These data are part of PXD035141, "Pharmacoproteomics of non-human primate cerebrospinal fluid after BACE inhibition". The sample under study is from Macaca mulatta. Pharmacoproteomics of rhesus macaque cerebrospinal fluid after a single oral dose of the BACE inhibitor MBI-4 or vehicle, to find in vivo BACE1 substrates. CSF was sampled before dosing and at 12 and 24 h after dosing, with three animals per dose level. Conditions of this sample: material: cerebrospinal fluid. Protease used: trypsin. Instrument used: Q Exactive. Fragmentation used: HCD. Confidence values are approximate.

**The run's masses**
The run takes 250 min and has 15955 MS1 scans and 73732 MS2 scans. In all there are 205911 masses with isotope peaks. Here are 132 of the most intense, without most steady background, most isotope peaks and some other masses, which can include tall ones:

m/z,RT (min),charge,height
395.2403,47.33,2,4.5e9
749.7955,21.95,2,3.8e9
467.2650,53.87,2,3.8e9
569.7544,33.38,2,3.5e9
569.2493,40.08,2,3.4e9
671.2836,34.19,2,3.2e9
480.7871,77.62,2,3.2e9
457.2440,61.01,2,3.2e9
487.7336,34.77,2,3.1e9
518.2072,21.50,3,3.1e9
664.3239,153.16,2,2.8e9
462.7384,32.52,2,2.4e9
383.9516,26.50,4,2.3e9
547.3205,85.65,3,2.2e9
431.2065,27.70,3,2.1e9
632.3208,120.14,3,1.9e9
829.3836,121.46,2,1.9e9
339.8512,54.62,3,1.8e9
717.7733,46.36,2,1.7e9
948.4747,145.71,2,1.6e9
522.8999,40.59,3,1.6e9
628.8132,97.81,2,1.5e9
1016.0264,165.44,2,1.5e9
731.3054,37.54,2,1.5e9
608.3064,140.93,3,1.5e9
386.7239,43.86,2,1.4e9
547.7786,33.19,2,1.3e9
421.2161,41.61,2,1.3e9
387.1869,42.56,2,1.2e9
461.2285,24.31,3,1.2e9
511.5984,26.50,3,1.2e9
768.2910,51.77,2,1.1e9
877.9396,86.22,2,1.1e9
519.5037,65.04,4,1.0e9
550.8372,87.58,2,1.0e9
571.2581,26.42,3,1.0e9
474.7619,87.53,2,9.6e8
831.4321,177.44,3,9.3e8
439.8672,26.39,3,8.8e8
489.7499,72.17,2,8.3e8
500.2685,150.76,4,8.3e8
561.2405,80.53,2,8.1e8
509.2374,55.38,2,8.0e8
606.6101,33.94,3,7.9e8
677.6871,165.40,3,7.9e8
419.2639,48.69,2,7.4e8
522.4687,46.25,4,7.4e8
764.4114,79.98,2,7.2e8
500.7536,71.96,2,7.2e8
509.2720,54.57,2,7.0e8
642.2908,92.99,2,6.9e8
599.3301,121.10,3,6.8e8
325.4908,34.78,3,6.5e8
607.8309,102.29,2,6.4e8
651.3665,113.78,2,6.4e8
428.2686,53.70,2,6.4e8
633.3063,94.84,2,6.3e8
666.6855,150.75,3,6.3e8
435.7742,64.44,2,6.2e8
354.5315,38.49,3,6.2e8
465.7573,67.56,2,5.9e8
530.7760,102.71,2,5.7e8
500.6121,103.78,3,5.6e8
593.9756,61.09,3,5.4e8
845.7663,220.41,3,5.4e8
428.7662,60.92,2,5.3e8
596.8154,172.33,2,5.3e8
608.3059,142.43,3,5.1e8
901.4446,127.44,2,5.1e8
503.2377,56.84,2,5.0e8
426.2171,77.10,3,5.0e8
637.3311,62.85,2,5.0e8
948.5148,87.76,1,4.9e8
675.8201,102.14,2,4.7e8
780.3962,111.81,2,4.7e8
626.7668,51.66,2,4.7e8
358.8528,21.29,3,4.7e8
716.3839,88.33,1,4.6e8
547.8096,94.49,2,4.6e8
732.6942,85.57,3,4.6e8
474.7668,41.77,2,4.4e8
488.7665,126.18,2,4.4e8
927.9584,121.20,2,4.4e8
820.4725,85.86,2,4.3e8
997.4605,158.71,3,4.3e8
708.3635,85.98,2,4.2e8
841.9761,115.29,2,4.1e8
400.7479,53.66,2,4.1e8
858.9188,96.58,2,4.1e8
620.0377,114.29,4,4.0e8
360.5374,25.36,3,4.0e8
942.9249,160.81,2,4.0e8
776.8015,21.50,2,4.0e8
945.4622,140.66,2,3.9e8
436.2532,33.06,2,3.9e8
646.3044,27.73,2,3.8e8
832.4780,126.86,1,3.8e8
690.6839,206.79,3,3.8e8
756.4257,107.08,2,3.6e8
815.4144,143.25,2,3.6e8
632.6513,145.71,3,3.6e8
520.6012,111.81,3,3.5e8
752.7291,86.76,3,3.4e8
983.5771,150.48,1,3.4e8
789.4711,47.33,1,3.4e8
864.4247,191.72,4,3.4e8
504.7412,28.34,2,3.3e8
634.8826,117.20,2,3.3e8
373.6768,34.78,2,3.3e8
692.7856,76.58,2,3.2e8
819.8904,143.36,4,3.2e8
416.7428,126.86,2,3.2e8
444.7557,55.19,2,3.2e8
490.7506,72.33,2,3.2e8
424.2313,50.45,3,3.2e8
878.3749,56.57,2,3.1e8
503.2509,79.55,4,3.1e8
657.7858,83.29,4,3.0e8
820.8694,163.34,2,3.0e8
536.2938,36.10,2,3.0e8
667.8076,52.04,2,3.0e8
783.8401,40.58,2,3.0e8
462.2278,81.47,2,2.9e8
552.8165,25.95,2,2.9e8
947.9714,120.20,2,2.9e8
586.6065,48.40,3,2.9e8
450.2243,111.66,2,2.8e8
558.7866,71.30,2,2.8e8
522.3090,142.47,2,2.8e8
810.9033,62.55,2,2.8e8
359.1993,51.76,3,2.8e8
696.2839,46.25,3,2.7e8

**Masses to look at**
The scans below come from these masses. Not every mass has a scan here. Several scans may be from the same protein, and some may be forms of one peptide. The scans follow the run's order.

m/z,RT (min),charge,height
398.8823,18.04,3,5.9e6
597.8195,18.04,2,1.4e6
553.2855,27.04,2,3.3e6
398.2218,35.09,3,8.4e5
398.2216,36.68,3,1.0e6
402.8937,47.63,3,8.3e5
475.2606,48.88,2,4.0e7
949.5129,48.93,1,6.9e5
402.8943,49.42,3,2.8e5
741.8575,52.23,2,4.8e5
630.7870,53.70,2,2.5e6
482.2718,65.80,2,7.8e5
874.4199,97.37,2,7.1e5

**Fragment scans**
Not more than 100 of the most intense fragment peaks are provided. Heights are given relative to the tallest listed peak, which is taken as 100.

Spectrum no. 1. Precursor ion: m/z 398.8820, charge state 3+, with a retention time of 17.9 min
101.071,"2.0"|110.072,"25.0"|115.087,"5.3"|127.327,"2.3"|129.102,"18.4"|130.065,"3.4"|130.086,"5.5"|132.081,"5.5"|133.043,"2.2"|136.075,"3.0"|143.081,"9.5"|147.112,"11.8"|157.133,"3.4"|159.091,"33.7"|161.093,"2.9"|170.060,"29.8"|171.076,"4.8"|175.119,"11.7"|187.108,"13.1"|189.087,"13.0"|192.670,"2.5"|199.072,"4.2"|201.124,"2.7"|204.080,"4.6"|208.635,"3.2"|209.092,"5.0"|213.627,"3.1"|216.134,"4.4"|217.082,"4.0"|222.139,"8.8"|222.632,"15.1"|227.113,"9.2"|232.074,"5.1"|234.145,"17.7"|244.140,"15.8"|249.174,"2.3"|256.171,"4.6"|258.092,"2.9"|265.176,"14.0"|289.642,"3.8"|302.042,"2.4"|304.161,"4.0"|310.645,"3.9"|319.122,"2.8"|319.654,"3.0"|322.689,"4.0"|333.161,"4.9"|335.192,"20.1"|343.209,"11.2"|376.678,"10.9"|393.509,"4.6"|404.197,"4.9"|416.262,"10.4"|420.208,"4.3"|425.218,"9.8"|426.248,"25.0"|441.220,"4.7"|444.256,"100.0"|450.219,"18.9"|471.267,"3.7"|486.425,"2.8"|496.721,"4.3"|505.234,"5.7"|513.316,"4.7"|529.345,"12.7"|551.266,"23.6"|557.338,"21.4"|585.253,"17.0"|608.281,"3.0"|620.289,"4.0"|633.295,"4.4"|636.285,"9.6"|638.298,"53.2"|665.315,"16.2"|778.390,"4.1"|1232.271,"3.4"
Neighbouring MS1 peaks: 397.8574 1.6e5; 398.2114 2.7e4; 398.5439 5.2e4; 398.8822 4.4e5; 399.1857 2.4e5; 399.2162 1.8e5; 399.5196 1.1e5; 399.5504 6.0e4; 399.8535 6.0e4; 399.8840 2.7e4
Fragment matches: 444.26 (b4+), 638.30 (y6+), 426.25 (b4-H2O+), 551.27 (y5+), 557.34 (b5+), 335.19 (y3+), 450.22 (y4+), 129.10 (y1-H2O+), 234.15 (y2+), 244.14 (b2+), 222.63 (b4++), 189.09 (internal ST), 529.35 (a5+), 147.11 (y1+), 343.21 (b3+), 416.26 (a4+), 227.11 (b2-NH3+), 130.09 (y1-NH3+), 171.08 (internal ST-H2O), 216.13 (y2-H2O+), 199.07 (internal TD-H2O), 217.08 (internal TD), 620.29 (y6-H2O+), 322.69 (b6++), 310.65 (y6-H2O++), 213.63 (b4-H2O++), 319.65 (y6++), 161.09 (internal ST-CO), 201.12 (internal VT)
Proposed sequence: SRVTISTDTSK
Posterior probability: 99%
From: a variant or close relative of Anti-quaternary epitope monoclonal antibody heavy chain (F1D885)

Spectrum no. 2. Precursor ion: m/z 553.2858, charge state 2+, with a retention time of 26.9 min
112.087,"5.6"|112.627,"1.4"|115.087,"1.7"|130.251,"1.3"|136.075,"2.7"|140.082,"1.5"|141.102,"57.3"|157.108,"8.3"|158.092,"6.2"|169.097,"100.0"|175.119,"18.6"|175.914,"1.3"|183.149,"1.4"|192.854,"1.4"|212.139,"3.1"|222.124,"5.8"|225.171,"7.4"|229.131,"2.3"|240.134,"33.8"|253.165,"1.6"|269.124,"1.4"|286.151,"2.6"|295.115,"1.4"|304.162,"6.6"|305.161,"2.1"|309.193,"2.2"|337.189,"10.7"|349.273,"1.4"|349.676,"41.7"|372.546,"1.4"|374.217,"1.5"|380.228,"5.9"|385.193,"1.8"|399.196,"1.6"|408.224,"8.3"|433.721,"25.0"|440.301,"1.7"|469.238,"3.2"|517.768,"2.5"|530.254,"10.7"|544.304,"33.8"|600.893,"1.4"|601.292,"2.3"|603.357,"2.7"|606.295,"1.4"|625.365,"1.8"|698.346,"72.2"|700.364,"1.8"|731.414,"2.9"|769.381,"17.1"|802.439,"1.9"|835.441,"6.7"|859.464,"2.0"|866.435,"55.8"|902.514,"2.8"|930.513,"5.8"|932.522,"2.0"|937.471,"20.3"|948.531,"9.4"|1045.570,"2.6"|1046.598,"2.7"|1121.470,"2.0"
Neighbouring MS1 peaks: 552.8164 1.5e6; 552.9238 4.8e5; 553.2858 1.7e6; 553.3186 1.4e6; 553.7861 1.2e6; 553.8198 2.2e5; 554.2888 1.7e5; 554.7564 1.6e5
Fragment matches: 169.10 (b2+), 698.35 (y6+), 141.10 (a2+), 866.44 (y8+), 349.68 (y6++), 240.13 (b3+), 433.72 (y8++), 937.47 (y9+), 175.12 (y1+), 769.38 (y7+), 337.19 (b4+), 530.25 (y4+), 157.11 (y1-H2O+), 408.22 (b5+), 304.16 (y2+), 158.09 (y1-NH3+), 380.23 (a5+), 222.12 (b3-H2O+), 112.09 (immonium R-NH3), 469.24 (y9++), 212.14 (a3+), 286.15 (y2-H2O+), 517.77 (y10++), 601.29 (y5+), 309.19 (a4+), 385.19 (y7++)
Proposed sequence: APAPAPAPEER
Posterior probability: 99%
From: Adipocyte enhancer-binding protein 1 (AEBP1, F6PLZ7)
Likely interfering peptide: RLAVYQAGAR (2+), giving 374.22 (y4+), 603.36 (b5+), 731.41 (b6+), 835.44 (y8+), 930.51 (b9+)

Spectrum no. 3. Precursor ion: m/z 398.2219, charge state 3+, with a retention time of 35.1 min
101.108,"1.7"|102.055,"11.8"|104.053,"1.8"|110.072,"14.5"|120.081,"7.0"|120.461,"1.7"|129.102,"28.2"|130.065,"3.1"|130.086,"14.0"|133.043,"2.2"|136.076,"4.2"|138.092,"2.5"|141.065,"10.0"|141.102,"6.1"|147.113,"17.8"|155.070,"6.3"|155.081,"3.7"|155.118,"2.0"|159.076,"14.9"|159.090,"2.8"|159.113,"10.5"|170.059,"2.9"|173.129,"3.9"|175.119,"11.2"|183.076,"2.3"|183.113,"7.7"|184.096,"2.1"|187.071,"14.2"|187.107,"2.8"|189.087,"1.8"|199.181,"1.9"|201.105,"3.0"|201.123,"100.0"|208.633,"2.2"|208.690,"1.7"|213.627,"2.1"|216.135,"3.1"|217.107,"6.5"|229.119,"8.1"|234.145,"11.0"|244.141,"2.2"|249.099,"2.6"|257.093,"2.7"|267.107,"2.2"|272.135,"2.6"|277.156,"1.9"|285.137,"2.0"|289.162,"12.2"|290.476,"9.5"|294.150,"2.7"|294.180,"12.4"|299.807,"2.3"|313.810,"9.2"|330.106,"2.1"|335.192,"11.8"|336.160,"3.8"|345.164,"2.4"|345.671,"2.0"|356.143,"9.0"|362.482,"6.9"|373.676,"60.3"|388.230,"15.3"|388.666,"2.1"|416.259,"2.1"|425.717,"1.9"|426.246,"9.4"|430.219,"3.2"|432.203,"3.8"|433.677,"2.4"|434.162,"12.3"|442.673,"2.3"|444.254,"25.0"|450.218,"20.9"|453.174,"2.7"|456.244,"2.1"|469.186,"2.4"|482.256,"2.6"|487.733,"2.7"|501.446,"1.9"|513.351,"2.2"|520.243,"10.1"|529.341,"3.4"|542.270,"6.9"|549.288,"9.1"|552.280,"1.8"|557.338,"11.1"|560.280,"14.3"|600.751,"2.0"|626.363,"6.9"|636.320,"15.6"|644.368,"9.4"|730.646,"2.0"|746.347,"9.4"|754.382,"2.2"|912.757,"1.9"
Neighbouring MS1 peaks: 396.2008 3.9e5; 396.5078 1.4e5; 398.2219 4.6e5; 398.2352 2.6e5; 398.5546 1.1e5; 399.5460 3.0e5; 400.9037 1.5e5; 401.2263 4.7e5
Fragment matches: 129.10 (y1-H2O+), 444.25 (b4+), 450.22 (y4+), 147.11 (y1+), 636.32 (y6+), 130.09 (y1-NH3+), 335.19 (y3+), 557.34 (b5+), 234.15 (y2+), 426.25 (b4-H2O+), 644.37 (b6+), 549.29 (y5+), 626.36 (b6-H2O+), 432.20 (y4-H2O+), 216.14 (y2-H2O+), 244.14 (b2+), 213.63 (b4-H2O++), 416.26 (a4+), 101.11 (immonium K)
Proposed sequence: SRVTLSVDTSK
Posterior probability: 99%
From: a variant or close relative of Anti-quaternary epitope monoclonal antibody heavy chain (F1D885)

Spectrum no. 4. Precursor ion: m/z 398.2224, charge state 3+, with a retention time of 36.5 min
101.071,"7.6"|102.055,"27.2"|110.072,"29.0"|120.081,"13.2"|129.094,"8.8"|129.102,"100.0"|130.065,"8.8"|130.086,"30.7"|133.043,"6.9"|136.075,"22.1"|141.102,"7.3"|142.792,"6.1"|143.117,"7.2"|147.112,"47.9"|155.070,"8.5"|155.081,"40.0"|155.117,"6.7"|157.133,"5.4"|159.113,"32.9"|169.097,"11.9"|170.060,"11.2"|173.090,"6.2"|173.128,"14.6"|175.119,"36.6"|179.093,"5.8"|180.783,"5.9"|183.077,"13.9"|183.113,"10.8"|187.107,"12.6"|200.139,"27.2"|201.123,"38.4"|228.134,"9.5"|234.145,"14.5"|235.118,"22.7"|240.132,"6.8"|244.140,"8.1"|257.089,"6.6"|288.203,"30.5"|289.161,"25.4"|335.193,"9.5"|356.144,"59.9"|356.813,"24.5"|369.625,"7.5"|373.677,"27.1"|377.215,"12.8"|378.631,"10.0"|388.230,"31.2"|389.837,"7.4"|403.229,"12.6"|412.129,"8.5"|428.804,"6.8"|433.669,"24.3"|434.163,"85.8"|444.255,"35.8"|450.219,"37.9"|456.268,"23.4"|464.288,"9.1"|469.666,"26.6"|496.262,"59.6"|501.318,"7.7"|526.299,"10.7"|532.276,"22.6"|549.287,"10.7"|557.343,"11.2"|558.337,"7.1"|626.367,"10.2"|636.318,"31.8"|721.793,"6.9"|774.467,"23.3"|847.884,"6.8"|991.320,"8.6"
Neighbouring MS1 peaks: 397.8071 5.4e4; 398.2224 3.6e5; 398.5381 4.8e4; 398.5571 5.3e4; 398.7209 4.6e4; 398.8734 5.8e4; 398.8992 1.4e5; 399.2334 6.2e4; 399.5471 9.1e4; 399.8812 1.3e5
The same precursor as scan 3. The peaks in common include that scan's b4+, b5+, y1+, y2+, y3+, y4+, y5+ and y6+.
Fragment matches: 129.10 (y1-H2O+), 147.11 (y1+), 450.22 (y4+), 444.26 (b4+), 636.32 (y6+), 130.09 (y1-NH3+), 234.15 (y2+), 557.34 (b5+), 549.29 (y5+), 626.37 (b6-H2O+), 335.19 (y3+), 244.14 (b2+)
Proposed sequence: SRVTLSVDTSK
Posterior probability: 99%
From: a variant or close relative of Anti-quaternary epitope monoclonal antibody heavy chain (F1D885)

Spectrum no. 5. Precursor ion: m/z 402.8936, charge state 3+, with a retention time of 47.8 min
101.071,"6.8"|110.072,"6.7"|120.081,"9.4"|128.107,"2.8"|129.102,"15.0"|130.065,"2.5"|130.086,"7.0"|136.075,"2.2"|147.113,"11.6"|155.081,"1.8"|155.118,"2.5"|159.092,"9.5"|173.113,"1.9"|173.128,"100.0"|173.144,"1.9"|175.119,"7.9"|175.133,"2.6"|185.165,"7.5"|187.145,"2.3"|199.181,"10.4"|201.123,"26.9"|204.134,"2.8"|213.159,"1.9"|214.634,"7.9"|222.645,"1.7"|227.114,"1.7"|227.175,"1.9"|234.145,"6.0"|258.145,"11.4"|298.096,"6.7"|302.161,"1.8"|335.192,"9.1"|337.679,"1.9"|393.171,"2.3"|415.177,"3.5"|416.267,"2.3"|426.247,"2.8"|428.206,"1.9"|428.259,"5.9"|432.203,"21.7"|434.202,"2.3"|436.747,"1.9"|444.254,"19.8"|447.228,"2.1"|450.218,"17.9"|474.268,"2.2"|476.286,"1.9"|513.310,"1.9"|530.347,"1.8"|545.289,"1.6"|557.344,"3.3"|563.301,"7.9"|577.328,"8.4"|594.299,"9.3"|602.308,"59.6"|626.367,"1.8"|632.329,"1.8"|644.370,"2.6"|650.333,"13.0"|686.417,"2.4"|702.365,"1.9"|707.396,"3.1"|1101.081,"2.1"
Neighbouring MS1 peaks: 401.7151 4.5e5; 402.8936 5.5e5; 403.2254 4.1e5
Fragment matches: 432.20 (y4-H2O+), 444.25 (b4+), 450.22 (y4+), 129.10 (y1-H2O+), 650.33 (y6+), 147.11 (y1+), 159.09 (y3-H2O++), 335.19 (y3+), 563.30 (y5+), 130.09 (y1-NH3+), 234.15 (y2+), 557.34 (b5+), 426.25 (b4-H2O+), 644.37 (b6+), 436.75 (b8++), 626.37 (b6-H2O+), 632.33 (y6-H2O+), 227.11 (b2-NH3+), 545.29 (y5-H2O+)
Proposed sequence: SRVTISIDTSK
Posterior probability: 99%
From: Anti-quaternary epitope monoclonal antibody heavy chain (F1D885)

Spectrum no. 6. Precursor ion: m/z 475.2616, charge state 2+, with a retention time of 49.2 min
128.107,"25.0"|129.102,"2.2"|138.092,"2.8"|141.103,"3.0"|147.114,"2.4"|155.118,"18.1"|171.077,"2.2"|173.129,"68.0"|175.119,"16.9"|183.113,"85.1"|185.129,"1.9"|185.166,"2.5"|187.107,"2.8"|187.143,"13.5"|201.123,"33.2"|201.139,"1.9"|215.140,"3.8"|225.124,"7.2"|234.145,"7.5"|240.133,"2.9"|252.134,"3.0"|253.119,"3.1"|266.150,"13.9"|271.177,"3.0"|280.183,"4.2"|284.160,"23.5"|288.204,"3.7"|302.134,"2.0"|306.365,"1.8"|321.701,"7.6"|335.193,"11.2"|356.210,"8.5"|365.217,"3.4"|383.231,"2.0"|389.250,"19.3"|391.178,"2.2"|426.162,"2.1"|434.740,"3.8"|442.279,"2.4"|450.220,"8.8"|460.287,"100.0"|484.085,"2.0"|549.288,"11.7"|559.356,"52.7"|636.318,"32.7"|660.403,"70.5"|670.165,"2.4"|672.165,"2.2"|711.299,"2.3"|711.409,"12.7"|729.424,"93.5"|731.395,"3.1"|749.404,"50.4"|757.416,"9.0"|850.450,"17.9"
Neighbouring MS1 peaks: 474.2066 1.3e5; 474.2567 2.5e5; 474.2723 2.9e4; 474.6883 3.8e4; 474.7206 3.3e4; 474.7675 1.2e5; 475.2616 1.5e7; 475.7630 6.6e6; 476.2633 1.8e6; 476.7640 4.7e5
Against scan 3, the neutral mass is about 243.14 Da lighter. The peaks in common include scan 3's y1+, y2+, y3+, y4+, y5+ and y6+. Moved by the same mass: that scan's b4+ to 201.12 (b2+ here).
Fragment matches: 183.11 (b2-H2O+), 173.13 (a2+), 749.40 (y7+), 201.12 (b2+), 636.32 (y6+), 850.45 (y8+), 549.29 (y5+), 335.19 (y3+), 450.22 (y4+), 234.15 (y2+), 731.40 (y7-H2O+), 147.11 (y1+), 129.10 (y1-H2O+), 302.13 (internal SVD), 383.23 (b4-H2O+)
Proposed sequence: VTLSVDTSK
Posterior probability: 99%
From: a variant or close relative of Anti-quaternary epitope monoclonal antibody heavy chain (F1D885)

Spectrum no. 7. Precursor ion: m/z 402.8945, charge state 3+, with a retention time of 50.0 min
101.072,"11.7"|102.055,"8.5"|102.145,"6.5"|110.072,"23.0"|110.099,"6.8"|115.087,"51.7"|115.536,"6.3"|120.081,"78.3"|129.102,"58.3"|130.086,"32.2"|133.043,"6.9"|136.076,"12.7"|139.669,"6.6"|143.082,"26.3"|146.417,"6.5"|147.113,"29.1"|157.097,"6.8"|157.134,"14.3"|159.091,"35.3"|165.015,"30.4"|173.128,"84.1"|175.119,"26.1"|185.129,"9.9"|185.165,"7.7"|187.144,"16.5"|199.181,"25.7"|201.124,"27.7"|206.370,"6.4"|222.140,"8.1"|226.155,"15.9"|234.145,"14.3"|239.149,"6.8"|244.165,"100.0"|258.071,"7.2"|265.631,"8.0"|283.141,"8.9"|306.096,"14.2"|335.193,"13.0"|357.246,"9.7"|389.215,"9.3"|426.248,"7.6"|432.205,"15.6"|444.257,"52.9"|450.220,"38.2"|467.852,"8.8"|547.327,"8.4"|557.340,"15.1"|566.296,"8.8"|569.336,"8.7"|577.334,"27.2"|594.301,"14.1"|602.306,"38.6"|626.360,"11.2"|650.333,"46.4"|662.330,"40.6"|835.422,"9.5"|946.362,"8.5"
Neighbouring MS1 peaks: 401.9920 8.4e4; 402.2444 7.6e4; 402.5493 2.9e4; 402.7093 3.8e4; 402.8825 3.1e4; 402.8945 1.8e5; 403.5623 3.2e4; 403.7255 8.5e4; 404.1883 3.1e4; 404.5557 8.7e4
The same precursor as scan 5, but 2 min later. The peaks in common include scan 5's b4+, b5+, y1+, y2+, y3+, y4+ and y6+.
Fragment matches: 129.10 (y1-H2O+), 444.26 (b4+), 650.33 (y6+), 450.22 (y4+), 130.09 (y1-NH3+), 147.11 (y1+), 432.21 (y4-H2O+), 557.34 (b5+), 234.15 (y2+), 335.19 (y3+), 626.36 (b6-H2O+), 426.25 (b4-H2O+)
Proposed sequence: SRVTISIDTSK
Posterior probability: 99%
From: Anti-quaternary epitope monoclonal antibody heavy chain (F1D885)

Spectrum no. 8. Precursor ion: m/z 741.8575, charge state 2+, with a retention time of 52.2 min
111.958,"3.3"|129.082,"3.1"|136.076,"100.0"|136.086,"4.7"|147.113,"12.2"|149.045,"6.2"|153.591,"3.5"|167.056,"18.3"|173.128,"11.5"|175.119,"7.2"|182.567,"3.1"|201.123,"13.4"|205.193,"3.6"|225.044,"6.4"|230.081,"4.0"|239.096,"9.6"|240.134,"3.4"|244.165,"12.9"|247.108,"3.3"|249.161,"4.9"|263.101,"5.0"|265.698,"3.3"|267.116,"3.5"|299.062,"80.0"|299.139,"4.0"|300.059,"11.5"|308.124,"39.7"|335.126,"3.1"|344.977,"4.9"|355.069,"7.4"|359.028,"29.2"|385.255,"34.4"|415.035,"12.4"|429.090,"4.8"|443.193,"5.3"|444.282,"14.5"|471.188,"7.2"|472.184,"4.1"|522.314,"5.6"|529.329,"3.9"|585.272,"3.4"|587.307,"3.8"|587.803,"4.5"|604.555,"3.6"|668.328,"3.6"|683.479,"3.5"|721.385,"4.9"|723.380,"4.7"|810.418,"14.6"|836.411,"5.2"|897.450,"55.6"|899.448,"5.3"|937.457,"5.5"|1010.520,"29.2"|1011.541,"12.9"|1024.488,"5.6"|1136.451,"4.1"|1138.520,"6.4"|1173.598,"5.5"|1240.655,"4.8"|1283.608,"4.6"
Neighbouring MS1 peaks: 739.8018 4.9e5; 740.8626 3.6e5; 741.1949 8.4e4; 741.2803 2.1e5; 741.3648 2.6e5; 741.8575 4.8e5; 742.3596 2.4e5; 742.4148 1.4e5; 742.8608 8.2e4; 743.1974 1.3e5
Fragment matches: 136.08 (immonium Y), 444.28 (y4+), 201.12 (b2+), 147.11 (y1+), 173.13 (a2+), 1138.52 (y11+), 1024.49 (y9+), 937.46 (y8+), 836.41 (y7+), 721.39 (y6+), 240.13 (b3-H2O+)
Proposed sequence: ISGSGGSTDYNPSLK
Posterior probability: 99%
From: a variant or close relative of Anti-quaternary epitope monoclonal antibody heavy chain (F1D885)
Likely interfering peptide: SGYYLSSNSHPLR (2+), giving 175.12 (y1+), 308.12 (b3+), 385.26 (y3+), 471.19 (b4+), 522.31 (y4+), 810.42 (y7+), 897.45 (y8+), 1173.60 (y10+)

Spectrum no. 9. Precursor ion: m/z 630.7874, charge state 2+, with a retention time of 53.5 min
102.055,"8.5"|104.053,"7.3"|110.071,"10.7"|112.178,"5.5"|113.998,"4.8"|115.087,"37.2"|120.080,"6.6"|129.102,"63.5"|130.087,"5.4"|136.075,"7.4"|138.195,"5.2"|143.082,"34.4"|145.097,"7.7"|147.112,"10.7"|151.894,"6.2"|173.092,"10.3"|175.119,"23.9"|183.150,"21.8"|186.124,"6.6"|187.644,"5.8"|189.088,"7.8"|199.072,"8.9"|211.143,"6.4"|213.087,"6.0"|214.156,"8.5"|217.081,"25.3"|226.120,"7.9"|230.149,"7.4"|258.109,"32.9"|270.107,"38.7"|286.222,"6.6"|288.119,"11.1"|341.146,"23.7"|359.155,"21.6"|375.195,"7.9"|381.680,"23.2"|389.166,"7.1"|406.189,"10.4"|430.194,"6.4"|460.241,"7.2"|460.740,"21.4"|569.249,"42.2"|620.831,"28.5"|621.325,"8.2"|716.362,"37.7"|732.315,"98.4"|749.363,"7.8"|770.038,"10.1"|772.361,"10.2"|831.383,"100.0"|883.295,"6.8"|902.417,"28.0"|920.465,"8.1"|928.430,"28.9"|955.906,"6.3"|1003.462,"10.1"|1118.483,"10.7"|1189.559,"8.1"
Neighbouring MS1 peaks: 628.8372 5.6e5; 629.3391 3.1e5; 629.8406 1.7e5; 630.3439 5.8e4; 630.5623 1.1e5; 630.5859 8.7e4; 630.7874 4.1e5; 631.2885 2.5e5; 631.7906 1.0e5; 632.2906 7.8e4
Fragment matches: 831.38 (y6+), 732.32 (y5+), 569.25 (y4+), 270.11 (internal ADT-H2O), 115.09 (a2+), 143.08 (b2+), 258.11 (b3+), 902.42 (y7+), 217.08 (internal DT), 175.12 (y1+), 341.15 (b4-H2O+), 359.16 (b4+), 288.12 (internal ADT), 1118.48 (y9+), 406.19 (y3+), 173.09 (internal TA), 1003.46 (y8+), 199.07 (internal DT-H2O), 189.09 (internal DT-CO), 145.10 (internal TA-CO), 136.08 (immonium Y), 389.17 (y3-NH3+), 430.19 (b5+)
Proposed sequence: AADTAVYYC(+57.02)AR
Posterior probability: 99%
From: Anti-quaternary epitope monoclonal antibody heavy chain (F1D885)

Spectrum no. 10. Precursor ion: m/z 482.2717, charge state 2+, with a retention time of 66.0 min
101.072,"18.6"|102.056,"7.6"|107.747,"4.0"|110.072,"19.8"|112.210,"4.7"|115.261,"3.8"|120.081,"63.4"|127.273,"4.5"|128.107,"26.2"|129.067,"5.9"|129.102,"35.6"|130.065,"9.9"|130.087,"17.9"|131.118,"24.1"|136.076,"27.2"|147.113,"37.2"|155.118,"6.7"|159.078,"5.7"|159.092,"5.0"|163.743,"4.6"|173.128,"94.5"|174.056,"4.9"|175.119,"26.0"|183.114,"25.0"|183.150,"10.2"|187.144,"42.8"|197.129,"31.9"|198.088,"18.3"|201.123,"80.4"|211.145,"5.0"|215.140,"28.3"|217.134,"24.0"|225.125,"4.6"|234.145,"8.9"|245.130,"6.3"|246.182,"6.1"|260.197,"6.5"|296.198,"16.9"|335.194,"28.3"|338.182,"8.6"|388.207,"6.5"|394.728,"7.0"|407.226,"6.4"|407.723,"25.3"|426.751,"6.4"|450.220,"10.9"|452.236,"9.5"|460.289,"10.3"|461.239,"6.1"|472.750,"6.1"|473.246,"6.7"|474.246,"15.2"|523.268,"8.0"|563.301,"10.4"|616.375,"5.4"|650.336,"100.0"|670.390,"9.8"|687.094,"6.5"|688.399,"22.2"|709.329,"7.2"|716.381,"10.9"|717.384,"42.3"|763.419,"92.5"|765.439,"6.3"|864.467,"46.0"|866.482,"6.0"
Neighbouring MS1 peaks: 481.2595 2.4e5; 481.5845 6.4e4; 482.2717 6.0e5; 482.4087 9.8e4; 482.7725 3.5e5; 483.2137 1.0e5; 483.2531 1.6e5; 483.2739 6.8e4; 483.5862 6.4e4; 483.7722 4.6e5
Relative to scan 5, the neutral mass is about 243.13 Da lighter. The peaks in common include that scan's y1+, y2+, y3+, y4+, y5+ and y6+. Shifted by that mass: scan 5's b4+ to 201.12 (b2+ here).
Fragment matches: 650.34 (y6+), 173.13 (a2+), 763.42 (y7+), 201.12 (b2+), 864.47 (y8+), 187.14 (internal TI-CO), 147.11 (y1+), 129.10 (y1-H2O+), 197.13 (internal TI-H2O), 215.14 (internal TI), 335.19 (y3+), 183.11 (b2-H2O+), 130.09 (y1-NH3+), 296.20 (b3-H2O+), 450.22 (y4+), 563.30 (y5+), 234.15 (y2+)
Proposed sequence: VTISIDTSK
Posterior probability: 99%
From: Anti-quaternary epitope monoclonal antibody heavy chain (F1D885)

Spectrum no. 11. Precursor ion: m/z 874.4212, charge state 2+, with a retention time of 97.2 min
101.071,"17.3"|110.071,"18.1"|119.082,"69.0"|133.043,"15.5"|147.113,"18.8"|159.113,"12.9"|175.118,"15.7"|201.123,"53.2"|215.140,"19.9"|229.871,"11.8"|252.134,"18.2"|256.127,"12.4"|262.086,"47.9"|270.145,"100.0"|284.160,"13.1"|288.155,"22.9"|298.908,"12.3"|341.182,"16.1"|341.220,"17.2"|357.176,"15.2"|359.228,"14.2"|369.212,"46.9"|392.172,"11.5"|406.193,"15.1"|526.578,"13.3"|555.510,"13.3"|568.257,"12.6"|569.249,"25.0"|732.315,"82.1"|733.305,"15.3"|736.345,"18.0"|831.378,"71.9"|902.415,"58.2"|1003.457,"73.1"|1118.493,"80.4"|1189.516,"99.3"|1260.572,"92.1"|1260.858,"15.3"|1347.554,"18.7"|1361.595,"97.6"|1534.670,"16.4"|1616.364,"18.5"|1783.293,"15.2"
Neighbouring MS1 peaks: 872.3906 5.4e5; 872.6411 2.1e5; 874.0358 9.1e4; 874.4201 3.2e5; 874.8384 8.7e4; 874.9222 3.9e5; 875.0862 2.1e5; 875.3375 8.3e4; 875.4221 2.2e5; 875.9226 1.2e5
Against scan 9, this peptide measures about 487.27 Da heavier. Shared peaks include that scan's y1+, y4+, y5+, y6+, y7+, y8+ and y9+.
Fragment matches: 270.15 (b3-H2O+), 1189.52 (y10+), 1361.60 (y12+), 1260.57 (y11+), 732.32 (y5+), 1118.49 (y9+), 1003.46 (y8+), 831.38 (y6+), 902.42 (y7+), 201.12 (b2+), 369.21 (b4-H2O+), 569.25 (y4+), 288.16 (b3+), 175.12 (y1+), 133.04 (immonium C(cam))
Proposed sequence: LSSVTAADTAVYYC(+57.02)AR
Posterior probability: 99%
From: Anti-quaternary epitope monoclonal antibody heavy chain (F1D885)

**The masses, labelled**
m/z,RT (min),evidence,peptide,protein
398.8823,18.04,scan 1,SRVTISTDTSK,a variant or close relative of Anti-quaternary epitope monoclonal antibody heavy chain (F1D885)
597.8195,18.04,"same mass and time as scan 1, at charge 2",SRVTISTDTSK,a variant or close relative of Anti-quaternary epitope monoclonal antibody heavy chain (F1D885)
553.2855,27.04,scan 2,APAPAPAPEER,AEBP1
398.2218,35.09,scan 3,SRVTLSVDTSK,a variant or close relative of Anti-quaternary epitope monoclonal antibody heavy chain (F1D885)
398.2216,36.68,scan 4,SRVTLSVDTSK,a variant or close relative of Anti-quaternary epitope monoclonal antibody heavy chain (F1D885)
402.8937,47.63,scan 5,SRVTISIDTSK,Anti-quaternary epitope monoclonal antibody heavy chain (F1D885)
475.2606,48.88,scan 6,VTLSVDTSK,a variant or close relative of Anti-quaternary epitope monoclonal antibody heavy chain (F1D885)
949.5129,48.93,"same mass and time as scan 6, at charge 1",VTLSVDTSK,a variant or close relative of Anti-quaternary epitope monoclonal antibody heavy chain (F1D885)
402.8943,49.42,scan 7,SRVTISIDTSK,Anti-quaternary epitope monoclonal antibody heavy chain (F1D885)
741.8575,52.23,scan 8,ISGSGGSTDYNPSLK,a variant or close relative of Anti-quaternary epitope monoclonal antibody heavy chain (F1D885)
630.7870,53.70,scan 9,AADTAVYYC(+57.02)AR,Anti-quaternary epitope monoclonal antibody heavy chain (F1D885)
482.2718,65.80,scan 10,VTISIDTSK,Anti-quaternary epitope monoclonal antibody heavy chain (F1D885)
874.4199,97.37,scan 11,LSSVTAADTAVYYC(+57.02)AR,Anti-quaternary epitope monoclonal antibody heavy chain (F1D885)

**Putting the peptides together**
- Scans 1, 3, 4, 5, 6, 7, 8, 9, 10 and 11: 8 peptides of Anti-quaternary epitope monoclonal antibody heavy chain (F1D885) or of its close relatives.